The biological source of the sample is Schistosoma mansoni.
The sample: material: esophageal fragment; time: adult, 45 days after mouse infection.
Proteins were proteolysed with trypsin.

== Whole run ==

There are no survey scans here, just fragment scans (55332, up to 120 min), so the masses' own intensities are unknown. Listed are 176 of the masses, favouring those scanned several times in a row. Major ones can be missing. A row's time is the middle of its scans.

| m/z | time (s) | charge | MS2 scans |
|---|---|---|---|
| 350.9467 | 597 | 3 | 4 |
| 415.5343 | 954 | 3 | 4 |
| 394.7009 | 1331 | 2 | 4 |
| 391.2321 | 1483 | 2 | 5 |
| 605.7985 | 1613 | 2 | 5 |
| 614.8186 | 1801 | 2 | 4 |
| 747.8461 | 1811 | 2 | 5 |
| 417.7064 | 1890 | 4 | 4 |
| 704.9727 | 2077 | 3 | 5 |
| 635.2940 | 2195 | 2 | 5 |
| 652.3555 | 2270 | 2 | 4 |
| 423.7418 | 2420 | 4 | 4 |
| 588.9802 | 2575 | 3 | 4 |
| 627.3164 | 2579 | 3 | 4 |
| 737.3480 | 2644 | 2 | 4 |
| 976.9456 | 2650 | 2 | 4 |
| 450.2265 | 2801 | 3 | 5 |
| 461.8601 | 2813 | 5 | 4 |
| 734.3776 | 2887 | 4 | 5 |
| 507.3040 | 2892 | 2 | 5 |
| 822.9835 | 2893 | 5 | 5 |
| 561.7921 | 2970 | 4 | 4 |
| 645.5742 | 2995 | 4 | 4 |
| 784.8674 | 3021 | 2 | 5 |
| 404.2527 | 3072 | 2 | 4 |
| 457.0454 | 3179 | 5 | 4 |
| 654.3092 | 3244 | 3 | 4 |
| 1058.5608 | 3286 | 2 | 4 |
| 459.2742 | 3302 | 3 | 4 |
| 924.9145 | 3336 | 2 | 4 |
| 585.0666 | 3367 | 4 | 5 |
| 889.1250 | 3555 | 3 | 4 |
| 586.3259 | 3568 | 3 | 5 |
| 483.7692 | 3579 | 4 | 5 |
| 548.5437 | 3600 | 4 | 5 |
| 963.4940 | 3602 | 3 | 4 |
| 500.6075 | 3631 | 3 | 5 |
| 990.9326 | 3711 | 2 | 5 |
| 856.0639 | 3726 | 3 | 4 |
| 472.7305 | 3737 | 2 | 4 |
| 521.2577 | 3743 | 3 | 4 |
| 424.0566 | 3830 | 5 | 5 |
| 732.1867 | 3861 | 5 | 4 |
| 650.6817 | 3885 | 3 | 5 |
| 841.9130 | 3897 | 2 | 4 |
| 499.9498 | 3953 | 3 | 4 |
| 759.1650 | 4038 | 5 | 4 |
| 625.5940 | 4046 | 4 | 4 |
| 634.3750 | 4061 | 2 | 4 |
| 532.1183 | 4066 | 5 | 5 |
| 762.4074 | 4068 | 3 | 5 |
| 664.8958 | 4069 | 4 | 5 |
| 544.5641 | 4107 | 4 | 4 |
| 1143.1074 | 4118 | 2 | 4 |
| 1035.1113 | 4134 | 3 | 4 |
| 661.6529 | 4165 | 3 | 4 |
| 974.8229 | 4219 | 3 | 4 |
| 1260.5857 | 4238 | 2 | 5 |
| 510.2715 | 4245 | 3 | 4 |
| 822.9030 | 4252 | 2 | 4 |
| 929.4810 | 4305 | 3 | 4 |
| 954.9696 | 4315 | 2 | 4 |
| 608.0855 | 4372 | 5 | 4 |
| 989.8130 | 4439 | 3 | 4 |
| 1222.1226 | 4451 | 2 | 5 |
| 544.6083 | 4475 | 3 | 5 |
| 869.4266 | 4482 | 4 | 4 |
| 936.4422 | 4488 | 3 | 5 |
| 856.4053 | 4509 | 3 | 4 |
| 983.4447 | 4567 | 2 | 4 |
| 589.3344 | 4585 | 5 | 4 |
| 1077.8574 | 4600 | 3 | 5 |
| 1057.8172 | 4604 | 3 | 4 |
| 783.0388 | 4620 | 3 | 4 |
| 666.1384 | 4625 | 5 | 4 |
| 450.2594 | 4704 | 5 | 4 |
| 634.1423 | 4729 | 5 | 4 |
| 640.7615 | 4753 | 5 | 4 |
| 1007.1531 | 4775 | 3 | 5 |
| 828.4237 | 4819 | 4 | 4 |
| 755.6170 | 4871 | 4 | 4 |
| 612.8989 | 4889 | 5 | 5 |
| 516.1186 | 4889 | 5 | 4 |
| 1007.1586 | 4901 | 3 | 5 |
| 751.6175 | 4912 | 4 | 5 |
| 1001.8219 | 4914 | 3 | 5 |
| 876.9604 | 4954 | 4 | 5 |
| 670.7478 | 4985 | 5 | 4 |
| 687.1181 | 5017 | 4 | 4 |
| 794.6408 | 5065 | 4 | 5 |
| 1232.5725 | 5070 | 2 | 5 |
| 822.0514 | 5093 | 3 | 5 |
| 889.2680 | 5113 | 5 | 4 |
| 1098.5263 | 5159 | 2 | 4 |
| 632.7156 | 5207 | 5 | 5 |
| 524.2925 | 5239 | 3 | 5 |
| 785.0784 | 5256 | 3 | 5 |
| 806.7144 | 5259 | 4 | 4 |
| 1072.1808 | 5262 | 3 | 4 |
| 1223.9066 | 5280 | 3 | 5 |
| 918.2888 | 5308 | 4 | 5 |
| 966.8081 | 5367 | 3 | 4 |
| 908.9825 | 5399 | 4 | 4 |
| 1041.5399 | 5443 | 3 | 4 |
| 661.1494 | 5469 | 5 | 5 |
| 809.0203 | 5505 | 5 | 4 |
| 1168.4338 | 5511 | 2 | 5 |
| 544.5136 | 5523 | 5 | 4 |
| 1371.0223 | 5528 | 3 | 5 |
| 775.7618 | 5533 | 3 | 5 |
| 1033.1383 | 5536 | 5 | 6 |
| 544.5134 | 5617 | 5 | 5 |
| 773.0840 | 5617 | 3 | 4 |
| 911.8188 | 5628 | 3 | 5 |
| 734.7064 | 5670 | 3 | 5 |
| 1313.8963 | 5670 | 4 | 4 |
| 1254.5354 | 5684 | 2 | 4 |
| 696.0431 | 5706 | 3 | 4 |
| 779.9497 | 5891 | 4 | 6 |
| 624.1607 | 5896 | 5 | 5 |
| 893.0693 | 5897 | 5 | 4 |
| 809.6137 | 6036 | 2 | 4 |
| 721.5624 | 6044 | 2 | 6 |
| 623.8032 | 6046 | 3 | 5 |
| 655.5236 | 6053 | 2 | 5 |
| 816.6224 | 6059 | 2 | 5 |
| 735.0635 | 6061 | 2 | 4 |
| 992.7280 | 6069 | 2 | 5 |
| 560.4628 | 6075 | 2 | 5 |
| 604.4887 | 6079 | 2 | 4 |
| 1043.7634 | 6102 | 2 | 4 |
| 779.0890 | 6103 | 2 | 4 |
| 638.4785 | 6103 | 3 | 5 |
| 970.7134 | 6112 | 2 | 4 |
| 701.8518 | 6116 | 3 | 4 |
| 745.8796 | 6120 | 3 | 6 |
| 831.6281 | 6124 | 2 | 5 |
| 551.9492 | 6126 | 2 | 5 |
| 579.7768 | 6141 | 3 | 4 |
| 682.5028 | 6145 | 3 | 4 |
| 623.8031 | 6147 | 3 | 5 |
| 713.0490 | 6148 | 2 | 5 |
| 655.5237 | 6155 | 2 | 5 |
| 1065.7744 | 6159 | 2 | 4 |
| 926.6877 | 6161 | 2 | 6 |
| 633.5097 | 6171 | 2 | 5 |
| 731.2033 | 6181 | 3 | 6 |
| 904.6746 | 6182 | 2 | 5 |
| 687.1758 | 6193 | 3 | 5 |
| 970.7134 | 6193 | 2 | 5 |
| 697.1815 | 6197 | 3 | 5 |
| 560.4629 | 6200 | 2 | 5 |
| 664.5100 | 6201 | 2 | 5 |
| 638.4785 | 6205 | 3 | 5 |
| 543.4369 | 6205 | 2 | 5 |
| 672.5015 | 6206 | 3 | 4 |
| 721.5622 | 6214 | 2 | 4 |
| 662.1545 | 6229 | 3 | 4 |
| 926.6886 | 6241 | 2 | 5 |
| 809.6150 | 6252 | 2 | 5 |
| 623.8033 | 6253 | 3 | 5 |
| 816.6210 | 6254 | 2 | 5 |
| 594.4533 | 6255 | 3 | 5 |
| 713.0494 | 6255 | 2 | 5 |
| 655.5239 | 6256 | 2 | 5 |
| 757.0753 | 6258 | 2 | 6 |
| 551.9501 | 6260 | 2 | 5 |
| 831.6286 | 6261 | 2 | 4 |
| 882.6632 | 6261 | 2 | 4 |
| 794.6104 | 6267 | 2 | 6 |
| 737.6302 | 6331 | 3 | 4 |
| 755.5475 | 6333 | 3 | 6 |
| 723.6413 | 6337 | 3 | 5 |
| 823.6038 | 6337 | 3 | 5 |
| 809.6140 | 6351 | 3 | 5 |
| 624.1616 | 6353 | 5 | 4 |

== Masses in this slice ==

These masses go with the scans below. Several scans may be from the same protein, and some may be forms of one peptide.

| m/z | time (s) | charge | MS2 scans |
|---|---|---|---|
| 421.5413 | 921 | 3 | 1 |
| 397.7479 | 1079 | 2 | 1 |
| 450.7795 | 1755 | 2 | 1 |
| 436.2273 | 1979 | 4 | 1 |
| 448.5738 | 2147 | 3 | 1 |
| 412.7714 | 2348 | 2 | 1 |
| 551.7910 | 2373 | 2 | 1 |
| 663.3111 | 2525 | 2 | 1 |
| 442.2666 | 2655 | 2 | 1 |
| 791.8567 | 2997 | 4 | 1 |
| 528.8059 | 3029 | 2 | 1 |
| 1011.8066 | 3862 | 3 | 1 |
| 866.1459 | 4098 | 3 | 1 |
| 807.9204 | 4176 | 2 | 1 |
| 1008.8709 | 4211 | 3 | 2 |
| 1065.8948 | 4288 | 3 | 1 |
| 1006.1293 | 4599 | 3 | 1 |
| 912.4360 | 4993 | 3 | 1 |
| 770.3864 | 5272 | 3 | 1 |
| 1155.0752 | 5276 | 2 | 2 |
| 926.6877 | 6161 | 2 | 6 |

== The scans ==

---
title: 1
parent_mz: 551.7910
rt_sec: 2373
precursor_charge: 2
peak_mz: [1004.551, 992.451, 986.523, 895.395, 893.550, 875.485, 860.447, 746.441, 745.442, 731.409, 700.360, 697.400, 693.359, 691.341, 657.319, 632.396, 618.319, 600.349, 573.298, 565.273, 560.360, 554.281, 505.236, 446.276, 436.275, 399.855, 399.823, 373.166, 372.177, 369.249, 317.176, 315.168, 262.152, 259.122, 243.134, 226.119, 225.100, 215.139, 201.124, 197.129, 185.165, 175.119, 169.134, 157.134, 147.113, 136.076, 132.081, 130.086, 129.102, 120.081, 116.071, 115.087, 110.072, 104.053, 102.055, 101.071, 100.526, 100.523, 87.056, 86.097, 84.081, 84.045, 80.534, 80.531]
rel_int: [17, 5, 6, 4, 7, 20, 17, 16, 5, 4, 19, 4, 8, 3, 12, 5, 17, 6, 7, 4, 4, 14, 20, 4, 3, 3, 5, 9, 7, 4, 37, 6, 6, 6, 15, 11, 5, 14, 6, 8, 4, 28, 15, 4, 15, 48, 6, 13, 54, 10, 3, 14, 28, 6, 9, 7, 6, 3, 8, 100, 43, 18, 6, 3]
Best hit: LEELLGGESR [secure, 99%]
What each peak is: {"84.045": "imm. E-H2O", "86.097": "imm. L/I", "102.055": "imm. E", "175.119": "y1+", "215.139": "a2+", "243.134": "b2+", "262.152": "y2+", "372.177": "b3+", "505.236": "y5+", "618.319": "y6+", "731.409": "y7+", "860.447": "y8+"}

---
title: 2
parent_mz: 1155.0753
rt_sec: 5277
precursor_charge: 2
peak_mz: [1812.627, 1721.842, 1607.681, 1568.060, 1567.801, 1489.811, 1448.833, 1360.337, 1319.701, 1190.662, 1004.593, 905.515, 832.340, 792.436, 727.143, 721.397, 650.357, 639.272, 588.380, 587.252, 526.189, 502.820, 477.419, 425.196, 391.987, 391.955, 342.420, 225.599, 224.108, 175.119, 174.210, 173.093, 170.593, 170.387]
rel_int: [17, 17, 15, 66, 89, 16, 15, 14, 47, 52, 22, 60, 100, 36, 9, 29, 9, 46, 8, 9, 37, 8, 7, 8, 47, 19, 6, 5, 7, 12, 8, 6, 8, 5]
Best hit: SGLSEDSGSGLEWVLAAVNYVR [probable, 90%]
What each peak is: {"175.119": "y1+", "650.357": "y5+", "721.397": "y6+", "792.436": "y7+", "905.515": "y8+", "1004.593": "y9+", "1190.662": "y10+", "1319.701": "y11+", "1489.811": "y13+"}

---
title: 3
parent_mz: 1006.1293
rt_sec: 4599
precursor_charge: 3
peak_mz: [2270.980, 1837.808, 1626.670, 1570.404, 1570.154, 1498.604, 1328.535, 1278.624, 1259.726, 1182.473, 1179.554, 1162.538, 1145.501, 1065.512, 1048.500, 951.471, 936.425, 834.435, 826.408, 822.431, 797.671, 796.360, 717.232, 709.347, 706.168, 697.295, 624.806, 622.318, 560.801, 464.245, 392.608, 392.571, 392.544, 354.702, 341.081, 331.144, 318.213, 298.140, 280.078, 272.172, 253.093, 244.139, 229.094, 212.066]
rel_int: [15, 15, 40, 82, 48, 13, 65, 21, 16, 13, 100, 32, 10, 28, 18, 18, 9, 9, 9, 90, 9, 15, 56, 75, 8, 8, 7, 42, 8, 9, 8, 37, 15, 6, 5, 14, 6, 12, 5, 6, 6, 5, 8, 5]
Best hit: C[Carbamidomethyl]LGC[Carbamidomethyl]Q[Ammonia-loss]DIVDHFPAEIVNNELSGTSTTR [uncertain, 40%]
What each peak is: {"229.094": "int NN", "253.093": "int DH", "298.140": "int PAE", "331.144": "b3+", "464.245": "y4+", "622.318": "y6+", "709.347": "y7+", "717.232": "b6+", "822.431": "y8+", "951.471": "y9+", "1048.500": "y10-NH3+", "1065.512": "y10+", "1145.501": "b20-H2O++", "1162.538": "y11-NH3+", "1179.554": "y11+", "1278.624": "y12+", "1328.535": "b11+", "1837.808": "b16+"}

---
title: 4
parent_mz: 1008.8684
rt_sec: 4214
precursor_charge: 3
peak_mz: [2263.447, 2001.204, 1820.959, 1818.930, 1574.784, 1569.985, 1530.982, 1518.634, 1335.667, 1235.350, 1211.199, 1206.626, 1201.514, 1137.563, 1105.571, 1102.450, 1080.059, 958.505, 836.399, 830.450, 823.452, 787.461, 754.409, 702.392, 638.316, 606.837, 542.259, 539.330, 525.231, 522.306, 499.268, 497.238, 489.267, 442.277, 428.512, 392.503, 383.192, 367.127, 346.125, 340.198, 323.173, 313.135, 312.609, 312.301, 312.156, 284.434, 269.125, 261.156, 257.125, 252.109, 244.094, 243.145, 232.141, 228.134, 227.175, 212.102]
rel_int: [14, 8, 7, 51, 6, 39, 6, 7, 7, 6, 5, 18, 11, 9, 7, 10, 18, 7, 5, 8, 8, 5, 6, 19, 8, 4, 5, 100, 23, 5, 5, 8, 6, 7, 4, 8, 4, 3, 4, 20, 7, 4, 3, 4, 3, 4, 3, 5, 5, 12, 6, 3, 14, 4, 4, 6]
Best hit: GDAANILLVPNKPLC[Carbamidomethyl]LETFQQYPPLGR [probable, 90%]
What each peak is: {"212.102": "int PN", "227.175": "int IL", "228.134": "int NI", "232.141": "y2+", "243.145": "int NK", "244.094": "b3+", "257.125": "int QQ", "340.198": "int PNK", "442.277": "y4+", "499.268": "int KPLC[Carbamidomethyl]", "522.306": "y5-NH3+", "525.231": "b6-NH3+", "539.330": "y5+", "542.259": "b6+", "638.316": "b7-NH3+", "702.392": "y6+", "830.450": "y7+", "958.505": "y8+", "1105.571": "y9+", "1206.626": "y10+", "1335.667": "y11+", "1818.930": "y15+"}

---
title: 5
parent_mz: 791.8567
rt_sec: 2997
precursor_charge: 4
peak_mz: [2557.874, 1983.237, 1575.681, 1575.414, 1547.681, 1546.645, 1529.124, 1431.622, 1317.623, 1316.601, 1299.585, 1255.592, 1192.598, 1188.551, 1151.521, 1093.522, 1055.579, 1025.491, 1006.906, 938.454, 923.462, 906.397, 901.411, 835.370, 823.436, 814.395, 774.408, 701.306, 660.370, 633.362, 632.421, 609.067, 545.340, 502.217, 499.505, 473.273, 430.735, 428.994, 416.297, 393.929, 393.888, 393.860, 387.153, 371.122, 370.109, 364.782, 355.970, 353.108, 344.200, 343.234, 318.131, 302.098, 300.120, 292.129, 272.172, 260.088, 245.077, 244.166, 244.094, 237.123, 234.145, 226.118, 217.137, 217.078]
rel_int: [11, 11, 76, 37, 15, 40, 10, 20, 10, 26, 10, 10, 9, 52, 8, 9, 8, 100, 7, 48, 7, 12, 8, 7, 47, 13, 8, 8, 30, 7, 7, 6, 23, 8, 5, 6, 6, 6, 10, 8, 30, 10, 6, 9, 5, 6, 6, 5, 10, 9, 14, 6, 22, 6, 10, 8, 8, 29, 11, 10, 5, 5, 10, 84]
Best hit: SETSESGDELLDINKDDQYSDYDELKR [probable, 90%]
What each peak is: {"217.078": "b2+", "244.094": "int DQ", "245.077": "int DE", "260.088": "int SGD", "292.129": "int QY", "300.120": "b3-H2O+", "302.098": "int GDE", "318.131": "b3+", "387.153": "b4-H2O+", "416.297": "y3+", "545.340": "y4+", "660.370": "y5+", "823.436": "y6+", "938.454": "y7+", "1025.491": "y8+", "1188.551": "y9+", "1299.585": "y10-NH3+", "1316.601": "y10+", "1431.622": "y11+", "1546.645": "y12+"}

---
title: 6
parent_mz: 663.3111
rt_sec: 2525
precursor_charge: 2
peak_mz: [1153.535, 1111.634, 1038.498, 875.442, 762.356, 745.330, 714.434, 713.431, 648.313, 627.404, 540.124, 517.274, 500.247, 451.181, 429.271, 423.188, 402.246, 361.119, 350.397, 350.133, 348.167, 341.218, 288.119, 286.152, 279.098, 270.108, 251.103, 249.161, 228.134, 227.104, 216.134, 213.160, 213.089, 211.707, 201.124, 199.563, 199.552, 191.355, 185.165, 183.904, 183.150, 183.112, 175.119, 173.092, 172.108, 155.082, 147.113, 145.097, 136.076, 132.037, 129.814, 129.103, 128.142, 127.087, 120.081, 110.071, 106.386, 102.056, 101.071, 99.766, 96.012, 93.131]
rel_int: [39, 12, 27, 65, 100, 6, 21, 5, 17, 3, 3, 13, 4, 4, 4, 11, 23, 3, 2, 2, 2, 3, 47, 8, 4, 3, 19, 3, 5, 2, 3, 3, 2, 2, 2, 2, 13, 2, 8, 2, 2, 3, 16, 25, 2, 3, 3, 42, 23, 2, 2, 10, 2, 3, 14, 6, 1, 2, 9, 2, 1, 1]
Best hit: TADYINMDVQR [secure, 99%]
What each peak is: {"101.071": "imm. Q", "136.076": "imm. Y", "145.097": "a2+", "155.082": "b2-H2O+", "173.092": "b2+", "175.119": "y1+", "228.134": "int IN", "251.103": "int DY-CO", "270.108": "b3-H2O+", "279.098": "int DY", "286.152": "y2-NH3+", "288.119": "b3+", "350.133": "int ADY", "361.119": "int NMD", "402.246": "y3+", "423.188": "a4+", "451.181": "b4+", "500.247": "y4-NH3+", "517.274": "y4+", "648.313": "y5+", "745.330": "y6-NH3+", "762.356": "y6+", "875.442": "y7+", "1038.498": "y8+", "1153.535": "y9+"}

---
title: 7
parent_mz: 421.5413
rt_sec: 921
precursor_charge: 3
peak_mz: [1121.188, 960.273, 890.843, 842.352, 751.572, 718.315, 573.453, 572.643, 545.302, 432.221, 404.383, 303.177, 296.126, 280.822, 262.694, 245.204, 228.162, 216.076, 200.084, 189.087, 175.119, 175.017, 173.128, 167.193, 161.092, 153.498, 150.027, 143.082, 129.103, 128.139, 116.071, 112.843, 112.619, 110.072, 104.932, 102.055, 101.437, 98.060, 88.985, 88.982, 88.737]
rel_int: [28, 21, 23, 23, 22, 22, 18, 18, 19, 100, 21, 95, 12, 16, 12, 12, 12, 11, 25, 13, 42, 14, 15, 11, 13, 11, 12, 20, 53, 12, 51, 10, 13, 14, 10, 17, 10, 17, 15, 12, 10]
Best hit: STNRGDSIEQR [secure, 99%]
What each peak is: {"102.055": "imm. E", "161.092": "a2+", "175.119": "y1+", "189.087": "b2+", "303.177": "y2+", "432.221": "y3+", "545.302": "y4+", "718.315": "b7+"}

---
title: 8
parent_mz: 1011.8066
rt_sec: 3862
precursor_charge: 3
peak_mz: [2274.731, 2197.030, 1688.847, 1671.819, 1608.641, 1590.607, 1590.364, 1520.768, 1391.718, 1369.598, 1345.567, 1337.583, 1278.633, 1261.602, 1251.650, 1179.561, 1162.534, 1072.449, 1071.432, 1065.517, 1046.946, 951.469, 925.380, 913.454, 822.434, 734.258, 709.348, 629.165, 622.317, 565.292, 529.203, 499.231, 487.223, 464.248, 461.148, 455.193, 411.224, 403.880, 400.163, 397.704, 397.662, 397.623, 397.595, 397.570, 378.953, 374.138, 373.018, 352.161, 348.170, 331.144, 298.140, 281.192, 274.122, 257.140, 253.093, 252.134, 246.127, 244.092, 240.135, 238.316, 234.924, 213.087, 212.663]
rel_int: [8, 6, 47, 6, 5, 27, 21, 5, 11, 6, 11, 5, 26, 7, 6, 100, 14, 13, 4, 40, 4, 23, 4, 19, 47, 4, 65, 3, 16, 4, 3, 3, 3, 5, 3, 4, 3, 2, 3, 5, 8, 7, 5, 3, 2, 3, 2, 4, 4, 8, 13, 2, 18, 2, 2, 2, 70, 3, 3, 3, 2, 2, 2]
Best hit: C[Carbamidomethyl]LGC[Carbamidomethyl]QDIVDHFPAEIVNNELSGTSTTR [secure, 98%]
What each peak is: {"244.092": "int QD", "246.127": "a2+", "253.093": "int DH", "274.122": "b2+", "298.140": "int PAE", "331.144": "b3+", "352.161": "int VDH", "400.163": "int DHF", "411.224": "int PAEI", "461.148": "int GC[Carbamidomethyl]QD", "464.248": "y4+", "499.231": "int VDHF", "565.292": "y5+", "622.317": "y6+", "709.348": "y7+", "734.258": "b6+", "822.434": "y8+", "951.469": "y9+", "1065.517": "y10+", "1162.534": "y11-NH3+", "1179.561": "y11+", "1261.602": "y12-NH3+", "1278.633": "y12+", "1345.567": "b11+", "1391.718": "y13+", "1520.768": "y14+", "1671.819": "y16-NH3+", "1688.847": "y16+"}

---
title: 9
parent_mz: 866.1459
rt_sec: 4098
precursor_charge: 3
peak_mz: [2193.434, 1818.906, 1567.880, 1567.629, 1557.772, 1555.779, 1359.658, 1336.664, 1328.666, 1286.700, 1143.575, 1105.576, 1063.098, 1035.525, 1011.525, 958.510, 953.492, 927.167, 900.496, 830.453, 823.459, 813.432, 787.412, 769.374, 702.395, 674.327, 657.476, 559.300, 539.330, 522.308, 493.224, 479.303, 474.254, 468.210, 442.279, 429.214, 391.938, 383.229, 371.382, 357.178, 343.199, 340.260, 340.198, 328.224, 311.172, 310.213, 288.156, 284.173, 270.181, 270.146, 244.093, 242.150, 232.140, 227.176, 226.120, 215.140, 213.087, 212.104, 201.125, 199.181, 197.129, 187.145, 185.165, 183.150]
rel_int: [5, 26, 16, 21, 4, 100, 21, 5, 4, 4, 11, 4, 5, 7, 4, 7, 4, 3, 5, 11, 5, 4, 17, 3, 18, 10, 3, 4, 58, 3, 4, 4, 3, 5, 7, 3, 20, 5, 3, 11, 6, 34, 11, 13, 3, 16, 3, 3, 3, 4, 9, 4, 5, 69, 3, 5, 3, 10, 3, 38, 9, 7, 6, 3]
Compared with scan 4, the neutral mass is about 428.17 Da lighter. Shared peaks include scan 4's y2+, y4+, y5+, y6+, y7+, y8+, y9+ and y15+.
Best hit: ILLVPNKPLC[Carbamidomethyl]LETFQQYPPLGR [probable, 90%]
What each peak is: {"199.181": "a2+", "227.176": "b2+", "232.140": "y2+", "310.213": "int LVP", "311.172": "int VPN", "340.198": "int PNK", "340.260": "b3+", "442.279": "y4+", "522.308": "y5-NH3+", "539.330": "y5+", "702.395": "y6+", "813.432": "y7-NH3+", "830.453": "y7+", "958.510": "y8+", "1105.576": "y9+", "1818.906": "y15+"}

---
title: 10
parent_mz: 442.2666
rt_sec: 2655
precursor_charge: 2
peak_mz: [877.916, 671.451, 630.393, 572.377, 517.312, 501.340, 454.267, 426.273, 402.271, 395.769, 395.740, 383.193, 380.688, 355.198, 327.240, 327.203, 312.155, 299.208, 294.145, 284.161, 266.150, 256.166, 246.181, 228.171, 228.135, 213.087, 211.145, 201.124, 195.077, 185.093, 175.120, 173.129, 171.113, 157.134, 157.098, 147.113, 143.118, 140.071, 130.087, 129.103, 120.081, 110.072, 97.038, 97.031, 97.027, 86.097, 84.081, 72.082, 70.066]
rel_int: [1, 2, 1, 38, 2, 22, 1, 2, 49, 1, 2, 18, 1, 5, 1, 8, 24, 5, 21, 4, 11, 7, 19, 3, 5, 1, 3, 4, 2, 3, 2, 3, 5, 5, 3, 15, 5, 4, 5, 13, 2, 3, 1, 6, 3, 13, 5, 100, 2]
Best hit: [Gln->pyro-Glu]-QTVAVGVVK [secure, 99%]
What each peak is: {"72.082": "imm. V", "84.081": "imm. K-NH3", "129.103": "y1-H2O+", "130.087": "y1-NH3+", "143.118": "int VA-CO", "147.113": "y1+", "157.098": "int VG", "171.113": "int VA", "173.129": "int TV-CO", "185.093": "a2+", "195.077": "b2-H2O+", "201.124": "int TV", "213.087": "b2+", "228.135": "int AVG", "228.171": "y2-H2O+", "246.181": "y2+", "256.166": "int VGV", "284.161": "a3+", "294.145": "b3-H2O+", "312.155": "b3+", "327.203": "int VAVG", "327.240": "y3-H2O+", "355.198": "a4+", "383.193": "b4+", "402.271": "y4+", "501.340": "y5+", "572.377": "y6+", "671.451": "y7+"}

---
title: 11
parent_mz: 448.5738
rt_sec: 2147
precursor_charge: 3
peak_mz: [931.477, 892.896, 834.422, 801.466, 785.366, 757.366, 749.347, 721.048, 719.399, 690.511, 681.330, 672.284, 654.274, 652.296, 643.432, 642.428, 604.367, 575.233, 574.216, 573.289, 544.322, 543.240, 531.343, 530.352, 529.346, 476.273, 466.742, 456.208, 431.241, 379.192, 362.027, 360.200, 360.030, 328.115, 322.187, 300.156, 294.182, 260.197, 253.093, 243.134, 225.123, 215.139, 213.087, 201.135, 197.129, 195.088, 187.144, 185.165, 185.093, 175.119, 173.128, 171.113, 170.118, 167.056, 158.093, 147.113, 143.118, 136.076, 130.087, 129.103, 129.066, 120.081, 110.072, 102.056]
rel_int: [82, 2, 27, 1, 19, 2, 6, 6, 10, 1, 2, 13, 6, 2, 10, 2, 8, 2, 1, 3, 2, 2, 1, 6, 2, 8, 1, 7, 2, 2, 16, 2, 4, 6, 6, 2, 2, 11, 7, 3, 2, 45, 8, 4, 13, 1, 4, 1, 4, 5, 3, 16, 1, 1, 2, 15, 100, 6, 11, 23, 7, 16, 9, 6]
Best hit: GIEIPDDKSEIK [secure, 99%]
What each peak is: {"102.056": "imm. E", "129.103": "y1-H2O+", "130.087": "y1-NH3+", "143.118": "a2+", "147.113": "y1+", "171.113": "b2+", "185.093": "int PD-CO", "213.087": "int PD", "215.139": "int IE-CO", "225.123": "int IE-H2O", "243.134": "int IE", "260.197": "y2+", "300.156": "b3+", "328.115": "int PDD", "360.200": "y6++", "456.208": "int PDDK", "476.273": "y4+", "543.240": "int PDDKS", "604.367": "y5+", "672.284": "int PDDKSE", "719.399": "y6+", "834.422": "y7+", "931.477": "y8+"}

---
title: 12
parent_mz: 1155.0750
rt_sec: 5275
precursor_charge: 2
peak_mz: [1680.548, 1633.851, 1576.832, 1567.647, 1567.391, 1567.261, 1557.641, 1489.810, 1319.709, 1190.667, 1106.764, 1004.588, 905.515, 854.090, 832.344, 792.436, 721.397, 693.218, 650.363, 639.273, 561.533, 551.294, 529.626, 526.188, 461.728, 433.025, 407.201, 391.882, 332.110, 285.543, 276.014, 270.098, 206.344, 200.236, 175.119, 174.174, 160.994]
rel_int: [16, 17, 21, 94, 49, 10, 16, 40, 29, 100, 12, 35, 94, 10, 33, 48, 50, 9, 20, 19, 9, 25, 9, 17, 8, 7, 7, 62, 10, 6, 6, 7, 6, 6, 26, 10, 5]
Same precursor as scan 2 and at about the same time. Shared peaks include that scan's y5+, y6+, y7+, y8+, y9+, y10+, y11+ and y13+.
Best hit: SGLSEDSGSGLEWVLAAVNYVR [secure, 99%]
What each peak is: {"175.119": "y1+", "332.110": "int SED", "551.294": "y4+", "650.363": "y5+", "721.397": "y6+", "792.436": "y7+", "905.515": "y8+", "1004.588": "y9+", "1190.667": "y10+", "1319.709": "y11+", "1489.810": "y13+", "1576.832": "y14+", "1633.851": "y15+"}

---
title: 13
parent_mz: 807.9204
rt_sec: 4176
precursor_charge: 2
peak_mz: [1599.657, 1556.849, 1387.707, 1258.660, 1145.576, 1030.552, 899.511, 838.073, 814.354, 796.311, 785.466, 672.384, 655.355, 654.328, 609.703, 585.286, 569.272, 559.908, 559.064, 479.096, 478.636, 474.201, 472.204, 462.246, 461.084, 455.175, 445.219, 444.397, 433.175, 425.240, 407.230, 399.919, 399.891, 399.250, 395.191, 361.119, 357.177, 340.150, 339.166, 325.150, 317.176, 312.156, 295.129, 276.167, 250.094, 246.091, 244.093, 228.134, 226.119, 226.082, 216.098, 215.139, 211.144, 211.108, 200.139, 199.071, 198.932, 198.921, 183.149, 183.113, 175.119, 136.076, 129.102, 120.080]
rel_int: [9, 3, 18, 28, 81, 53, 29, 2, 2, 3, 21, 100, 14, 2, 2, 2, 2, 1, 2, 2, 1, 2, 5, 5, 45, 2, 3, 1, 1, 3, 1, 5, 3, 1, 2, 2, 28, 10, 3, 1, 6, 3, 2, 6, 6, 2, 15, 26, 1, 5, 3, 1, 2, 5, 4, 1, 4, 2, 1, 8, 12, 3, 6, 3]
Best hit: INELDMNIPLWTR [secure, 99%]
What each peak is: {"175.119": "y1+", "183.149": "int IP-CO", "200.139": "a2+", "211.108": "b2-NH3+", "211.144": "int IP", "216.098": "int NE-CO", "226.082": "int NE-H2O", "228.134": "b2+", "244.093": "int NE", "246.091": "int MN", "276.167": "y2+", "339.166": "b3-H2O+", "340.150": "b3-NH3+", "357.177": "b3+", "361.119": "int DMN", "445.219": "y3-NH3+", "462.246": "y3+", "472.204": "int NELD", "474.201": "int LDMN", "585.286": "b5+", "655.355": "y5-NH3+", "672.384": "y5+", "785.466": "y6+", "899.511": "y7+", "1030.552": "y8+", "1145.576": "y9+", "1258.660": "y10+", "1387.707": "y11+"}

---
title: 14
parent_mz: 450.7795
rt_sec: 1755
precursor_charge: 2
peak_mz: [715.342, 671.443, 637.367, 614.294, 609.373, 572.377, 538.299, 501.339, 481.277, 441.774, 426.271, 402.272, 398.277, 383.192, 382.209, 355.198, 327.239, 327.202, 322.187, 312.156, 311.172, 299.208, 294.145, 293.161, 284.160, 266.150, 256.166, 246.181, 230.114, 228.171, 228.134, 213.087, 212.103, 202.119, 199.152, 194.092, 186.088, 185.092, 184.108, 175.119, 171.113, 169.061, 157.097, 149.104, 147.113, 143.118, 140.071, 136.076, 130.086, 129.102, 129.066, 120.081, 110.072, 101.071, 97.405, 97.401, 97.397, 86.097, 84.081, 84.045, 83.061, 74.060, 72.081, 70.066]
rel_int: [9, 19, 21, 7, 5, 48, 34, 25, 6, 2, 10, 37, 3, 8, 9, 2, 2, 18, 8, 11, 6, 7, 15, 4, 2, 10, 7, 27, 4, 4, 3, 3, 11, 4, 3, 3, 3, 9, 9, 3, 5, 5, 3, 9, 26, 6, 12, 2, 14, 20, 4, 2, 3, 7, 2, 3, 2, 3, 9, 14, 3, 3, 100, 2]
Compared with scan 10, the neutral mass is about 17.03 Da heavier. Recurring here: that scan's y1+, y2+, y4+, y5+, y6+ and y7+. Shifted by that mass: scan 10's b2+ to 230.114.
Best hit: QTVAVGVVK [secure, 99%]
What each peak is: {"72.081": "imm. V", "74.060": "imm. T", "84.045": "imm. Q-NH3", "84.081": "imm. K-NH3", "101.071": "a1+", "129.102": "y1-H2O+", "130.086": "y1-NH3+", "143.118": "int VA-CO", "147.113": "y1+", "157.097": "int VG", "171.113": "int VA", "202.119": "a2+", "212.103": "b2-H2O+", "213.087": "b2-NH3+", "228.134": "int AVG", "228.171": "y2-H2O+", "230.114": "b2+", "246.181": "y2+", "256.166": "int VGV", "311.172": "b3-H2O+", "312.156": "b3-NH3+", "327.202": "int VAVG", "327.239": "y3-H2O+", "382.209": "b4-H2O+", "383.192": "b4-NH3+", "402.272": "y4+", "441.774": "precursor-H2O++", "481.277": "b5-H2O+", "501.339": "y5+", "538.299": "b6-H2O+", "572.377": "y6+", "637.367": "b7-H2O+", "671.443": "y7+"}

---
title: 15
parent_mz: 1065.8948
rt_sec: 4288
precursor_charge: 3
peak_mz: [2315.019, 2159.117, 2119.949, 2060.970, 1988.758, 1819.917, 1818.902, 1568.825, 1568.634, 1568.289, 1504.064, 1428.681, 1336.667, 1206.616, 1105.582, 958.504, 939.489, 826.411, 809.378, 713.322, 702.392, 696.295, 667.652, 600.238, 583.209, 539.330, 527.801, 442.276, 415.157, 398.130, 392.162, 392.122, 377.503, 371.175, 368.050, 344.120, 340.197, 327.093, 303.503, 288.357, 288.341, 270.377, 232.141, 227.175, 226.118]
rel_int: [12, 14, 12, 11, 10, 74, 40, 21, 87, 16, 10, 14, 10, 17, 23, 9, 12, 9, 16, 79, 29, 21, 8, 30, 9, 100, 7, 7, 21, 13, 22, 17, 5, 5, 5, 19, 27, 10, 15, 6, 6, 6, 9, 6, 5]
Against scan 4, this peptide measures about 171.08 Da heavier. The peaks in common include scan 4's y2+, y4+, y5+, y6+, y8+, y9+, y10+ and y15+. Shifted by that mass: scan 4's b6+ to 713.322 (b7+ here).
Best hit: [Carbamidomethyl]-NGDAANILLVPNKPLC[Carbamidomethyl]LETFQQYPPLGR [uncertain, 50%]
What each peak is: {"227.175": "int IL", "232.141": "y2+", "327.093": "b3-NH3+", "340.197": "int PNK", "344.120": "b3+", "371.175": "int PLC[Carbamidomethyl]", "398.130": "b4-NH3+", "415.157": "b4+", "442.276": "y4+", "539.330": "y5+", "583.209": "b6-NH3+", "600.238": "b6+", "696.295": "b7-NH3+", "702.392": "y6+", "713.322": "b7+", "809.378": "b8-NH3+", "826.411": "b8+", "939.489": "b9+", "958.504": "y8+", "1105.582": "y9+", "1206.616": "y10+", "1818.902": "y15+", "1819.917": "y15+ iso1"}

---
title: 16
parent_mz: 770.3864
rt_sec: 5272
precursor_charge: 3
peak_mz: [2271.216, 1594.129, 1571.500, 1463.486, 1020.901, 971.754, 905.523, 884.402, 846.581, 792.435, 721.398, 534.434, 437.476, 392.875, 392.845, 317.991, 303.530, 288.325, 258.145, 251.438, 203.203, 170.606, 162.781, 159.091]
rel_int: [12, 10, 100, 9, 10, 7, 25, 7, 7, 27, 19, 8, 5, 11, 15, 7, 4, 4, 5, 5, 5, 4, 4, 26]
Same neutral mass as scan 2, in a different charge state and at about the same time. Recurring here: that scan's y6+, y7+ and y8+.
Best hit: SGLSEDSGSGLEWVLAAVNYVR [uncertain, 60%]
What each peak is: {"159.091": "imm. W", "258.145": "b3+", "721.398": "y6+", "792.435": "y7+", "905.523": "y8+"}

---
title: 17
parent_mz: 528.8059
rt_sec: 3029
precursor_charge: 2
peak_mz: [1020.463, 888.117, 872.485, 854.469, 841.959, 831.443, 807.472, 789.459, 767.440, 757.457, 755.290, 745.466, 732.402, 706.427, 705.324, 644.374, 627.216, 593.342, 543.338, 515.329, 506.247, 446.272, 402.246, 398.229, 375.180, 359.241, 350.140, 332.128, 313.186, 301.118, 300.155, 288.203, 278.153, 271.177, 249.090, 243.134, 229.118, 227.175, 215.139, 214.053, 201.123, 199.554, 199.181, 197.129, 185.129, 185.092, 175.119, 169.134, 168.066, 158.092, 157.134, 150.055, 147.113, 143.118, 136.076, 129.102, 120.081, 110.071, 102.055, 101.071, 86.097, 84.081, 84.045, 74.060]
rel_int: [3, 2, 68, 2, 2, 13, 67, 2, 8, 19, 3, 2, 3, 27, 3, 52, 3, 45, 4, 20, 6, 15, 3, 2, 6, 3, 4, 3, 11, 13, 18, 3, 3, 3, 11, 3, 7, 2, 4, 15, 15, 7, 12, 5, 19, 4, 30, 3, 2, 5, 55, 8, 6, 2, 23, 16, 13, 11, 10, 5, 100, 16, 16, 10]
Best hit: ALDIELQVR [secure, 99%]
What each peak is: {"84.045": "imm. E-H2O", "86.097": "imm. L/I", "101.071": "imm. Q", "102.055": "imm. E", "157.134": "a2+", "158.092": "y1-NH3+", "175.119": "y1+", "185.129": "b2+", "201.123": "int LD-CO", "215.139": "int IE-CO", "229.118": "int LD", "243.134": "int IE", "300.155": "b3+", "402.246": "y3+", "515.329": "y4+", "644.374": "y5+", "757.457": "y6+", "854.469": "y7-H2O+", "872.485": "y7+"}
Probably co-isolated: TM[Oxidation]TLFSALR (2+, m/z 528.28): b2+ 249.090, y2+ 288.203, b3+ 350.140, y3+ 359.241, y4+ 446.272, y5+ 593.342, y6+ 706.427, y7+ 807.472

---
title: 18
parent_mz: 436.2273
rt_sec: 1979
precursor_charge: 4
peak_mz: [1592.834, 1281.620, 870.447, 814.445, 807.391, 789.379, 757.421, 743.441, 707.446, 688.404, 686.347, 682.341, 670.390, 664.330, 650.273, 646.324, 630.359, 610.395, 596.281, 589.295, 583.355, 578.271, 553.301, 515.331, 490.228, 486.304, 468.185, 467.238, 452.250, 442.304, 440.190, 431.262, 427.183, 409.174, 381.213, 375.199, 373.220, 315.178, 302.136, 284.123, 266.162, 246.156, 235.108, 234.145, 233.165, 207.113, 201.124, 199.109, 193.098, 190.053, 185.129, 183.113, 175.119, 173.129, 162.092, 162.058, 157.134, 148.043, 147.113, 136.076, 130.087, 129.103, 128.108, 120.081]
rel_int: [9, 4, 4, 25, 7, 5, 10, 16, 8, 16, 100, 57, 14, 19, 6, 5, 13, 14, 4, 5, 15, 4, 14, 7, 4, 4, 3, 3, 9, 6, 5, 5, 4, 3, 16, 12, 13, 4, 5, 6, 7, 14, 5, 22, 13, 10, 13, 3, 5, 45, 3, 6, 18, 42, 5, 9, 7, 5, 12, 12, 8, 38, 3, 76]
Best hit: IFSIESNHKPVDEAR [probable, 95%]
What each peak is: {"120.081": "imm. F", "175.119": "y1+", "233.165": "a2+", "246.156": "y2+", "375.199": "y3+", "467.238": "int SNHK", "468.185": "int ESNH", "490.228": "y4+", "589.295": "y5+", "686.347": "y6+", "814.445": "y7+", "1281.620": "y11+"}

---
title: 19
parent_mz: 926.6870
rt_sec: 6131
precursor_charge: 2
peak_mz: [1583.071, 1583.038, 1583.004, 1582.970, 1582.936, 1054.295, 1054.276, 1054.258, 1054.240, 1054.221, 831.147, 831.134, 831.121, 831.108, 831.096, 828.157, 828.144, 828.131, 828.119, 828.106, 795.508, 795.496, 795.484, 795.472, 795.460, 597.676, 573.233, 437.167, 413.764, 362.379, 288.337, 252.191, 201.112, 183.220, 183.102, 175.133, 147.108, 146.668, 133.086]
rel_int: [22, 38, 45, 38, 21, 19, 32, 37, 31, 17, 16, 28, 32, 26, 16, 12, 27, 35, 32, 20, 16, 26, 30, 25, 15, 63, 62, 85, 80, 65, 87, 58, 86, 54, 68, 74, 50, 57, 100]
Best hit: unidentified

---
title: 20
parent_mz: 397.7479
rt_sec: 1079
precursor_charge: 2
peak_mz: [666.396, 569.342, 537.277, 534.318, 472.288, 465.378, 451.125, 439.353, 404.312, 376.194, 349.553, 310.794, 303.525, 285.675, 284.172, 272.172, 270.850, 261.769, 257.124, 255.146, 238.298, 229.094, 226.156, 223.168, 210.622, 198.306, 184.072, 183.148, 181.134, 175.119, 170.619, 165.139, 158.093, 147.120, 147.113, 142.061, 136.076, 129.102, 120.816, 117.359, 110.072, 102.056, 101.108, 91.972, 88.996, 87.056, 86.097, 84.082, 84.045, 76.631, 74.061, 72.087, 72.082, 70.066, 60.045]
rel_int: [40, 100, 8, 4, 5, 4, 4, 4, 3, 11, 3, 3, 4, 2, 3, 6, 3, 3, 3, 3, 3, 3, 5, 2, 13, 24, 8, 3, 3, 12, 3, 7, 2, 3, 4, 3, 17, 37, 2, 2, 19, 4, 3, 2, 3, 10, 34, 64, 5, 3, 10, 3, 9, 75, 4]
Best hit: KPPTVPR [secure, 99%]
What each peak is: {"70.066": "imm. P", "72.082": "imm. V", "74.061": "imm. T", "84.082": "imm. K-NH3", "101.108": "a1+", "158.093": "y1-NH3+", "175.119": "y1+", "226.156": "b2+", "255.146": "y2-NH3+", "272.172": "y2+", "472.288": "y4+", "569.342": "y5+", "666.396": "y6+"}

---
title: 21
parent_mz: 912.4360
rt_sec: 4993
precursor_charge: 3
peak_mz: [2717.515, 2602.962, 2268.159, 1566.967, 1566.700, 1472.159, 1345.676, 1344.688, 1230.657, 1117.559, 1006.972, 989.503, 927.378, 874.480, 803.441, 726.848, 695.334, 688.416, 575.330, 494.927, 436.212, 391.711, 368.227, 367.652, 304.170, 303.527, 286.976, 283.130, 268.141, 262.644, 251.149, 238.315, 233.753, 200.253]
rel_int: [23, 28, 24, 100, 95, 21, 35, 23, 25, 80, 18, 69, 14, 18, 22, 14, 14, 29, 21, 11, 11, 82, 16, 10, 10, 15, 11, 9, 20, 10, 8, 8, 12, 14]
Best hit: [Gln->pyro-Glu]-QRPPLLDADQLNFSNFDYYSHLV [probable, 90%]
What each peak is: {"268.141": "b2+", "368.227": "y3+", "575.330": "b5+", "688.416": "b6+", "803.441": "b7+", "874.480": "b8+", "989.503": "b9+", "1117.559": "b10+", "1230.657": "b11+", "1344.688": "b12+"}

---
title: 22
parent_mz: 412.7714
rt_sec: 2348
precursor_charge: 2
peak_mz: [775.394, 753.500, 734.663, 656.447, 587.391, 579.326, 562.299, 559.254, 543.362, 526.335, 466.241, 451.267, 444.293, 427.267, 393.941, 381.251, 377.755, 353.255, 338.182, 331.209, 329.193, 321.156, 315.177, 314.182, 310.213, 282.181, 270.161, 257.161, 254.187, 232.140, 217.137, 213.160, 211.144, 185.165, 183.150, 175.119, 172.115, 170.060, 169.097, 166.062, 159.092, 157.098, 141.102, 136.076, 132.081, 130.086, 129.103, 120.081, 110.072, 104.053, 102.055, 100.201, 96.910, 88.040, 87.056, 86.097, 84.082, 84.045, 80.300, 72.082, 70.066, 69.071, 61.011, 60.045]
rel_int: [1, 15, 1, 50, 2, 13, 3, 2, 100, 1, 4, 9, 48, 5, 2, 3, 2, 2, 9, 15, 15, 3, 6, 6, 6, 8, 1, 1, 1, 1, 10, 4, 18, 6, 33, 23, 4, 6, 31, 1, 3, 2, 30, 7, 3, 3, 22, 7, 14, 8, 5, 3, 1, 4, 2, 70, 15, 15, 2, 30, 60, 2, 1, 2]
Best hit: APIVIGVR [secure, 99%]
What each peak is: {"70.066": "imm. P", "72.082": "imm. V", "86.097": "imm. L/I", "129.103": "int GV-CO", "141.102": "a2+", "157.098": "int GV", "169.097": "b2+", "175.119": "y1+", "183.150": "int PI-CO", "185.165": "int IV-CO", "211.144": "int PI", "213.160": "int IV", "254.187": "a3+", "257.161": "y2-NH3+", "282.181": "b3+", "310.213": "int PIV", "314.182": "y3-NH3+", "331.209": "y3+", "353.255": "a4+", "381.251": "b4+", "427.267": "y4-NH3+", "444.293": "y4+", "526.335": "y5-NH3+", "543.362": "y5+", "656.447": "y6+", "753.500": "y7+"}

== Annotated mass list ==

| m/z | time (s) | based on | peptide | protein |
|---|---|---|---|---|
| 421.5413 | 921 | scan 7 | STNRGDSIEQR | Serine/threonine kinase (A0A5K4EUF5) |
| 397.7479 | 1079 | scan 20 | KPPTVPR | Serine/threonine kinase (A0A5K4EUF5) |
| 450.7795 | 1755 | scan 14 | QTVAVGVVK | Elongation factor 1-alpha (G4VAD2) |
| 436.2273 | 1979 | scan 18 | IFSIESNHKPVDEAR | Eukaryotic translation initiation factor 5B (A0A5K4FB40) |
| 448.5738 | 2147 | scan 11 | GIEIPDDKSEIK | Eukaryotic translation initiation factor 5B (A0A5K4FB40) |
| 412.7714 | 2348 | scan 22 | APIVIGVR | Eukaryotic translation initiation factor 5B (A0A5K4FB40) |
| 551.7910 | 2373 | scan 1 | LEELLGGESR | Serine/threonine kinase (A0A5K4EUF5) |
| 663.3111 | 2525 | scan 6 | TADYINMDVQR | Serine/threonine kinase (A0A5K4EUF5) |
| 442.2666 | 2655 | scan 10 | [Gln->pyro-Glu]-QTVAVGVVK | Elongation factor 1-alpha (G4VAD2) |
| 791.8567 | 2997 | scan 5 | SETSESGDELLDINKDDQYSDYDELKR | Hypotheticial protein (G4VF83) |
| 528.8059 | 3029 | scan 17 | ALDIELQVR | Serine/threonine kinase (A0A5K4EUF5) |
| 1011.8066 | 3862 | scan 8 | C[Carbamidomethyl]LGC[Carbamidomethyl]QDIVDHFPAEIVNNELSGTSTTR | Serine/threonine kinase (A0A5K4EUF5) |
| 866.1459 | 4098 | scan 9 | ILLVPNKPLC[Carbamidomethyl]LETFQQYPPLGR | Elongation factor 1-alpha (G4VAD2) |
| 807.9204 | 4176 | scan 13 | INELDMNIPLWTR | Serine/threonine kinase (A0A5K4EUF5) |
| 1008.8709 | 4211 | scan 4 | GDAANILLVPNKPLC[Carbamidomethyl]LETFQQYPPLGR | Elongation factor 1-alpha (G4VAD2) |
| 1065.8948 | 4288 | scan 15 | [Carbamidomethyl]-NGDAANILLVPNKPLC[Carbamidomethyl]LETFQQYPPLGR (uncertain) | Elongation factor 1-alpha (G4VAD2), if the peptide is right |
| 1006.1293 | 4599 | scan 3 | C[Carbamidomethyl]LGC[Carbamidomethyl]Q[Ammonia-loss]DIVDHFPAEIVNNELSGTSTTR (only a guess) | Serine/threonine kinase (A0A5K4EUF5), if the peptide is right |
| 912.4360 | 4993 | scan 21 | [Gln->pyro-Glu]-QRPPLLDADQLNFSNFDYYSHLV | Serine/threonine kinase (A0A5K4EUF5) |
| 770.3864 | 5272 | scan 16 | SGLSEDSGSGLEWVLAAVNYVR (uncertain) | Serine/threonine kinase (A0A5K4EUF5), if the peptide is right |
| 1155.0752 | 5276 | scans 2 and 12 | SGLSEDSGSGLEWVLAAVNYVR | Serine/threonine kinase (A0A5K4EUF5) |
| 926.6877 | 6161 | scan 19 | unknown | - |

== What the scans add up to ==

- Scans 1, 2, 6, 7, 8, 12, 13, 17, 20 and 21: 9 peptides of Serine/threonine kinase (A0A5K4EUF5). These scans cover residues 139-149, 156-164, 377-403, 488-519, 567-579, 749-755, 782-792 and 1145-1167 of its 1167 residues. Scans 3 and 16 may belong here too.
- Scans 4, 9, 10 and 14: 3 peptides of Elongation factor 1-alpha (G4VAD2). These scans cover residues 401-427 and 435-443 of its 465 residues. Scan 15 may belong here too.
- Scans 11, 18 and 22: 3 peptides of Eukaryotic translation initiation factor 5B (A0A5K4FB40). These scans cover residues 140-151, 752-759 and 784-798 of its 866 residues.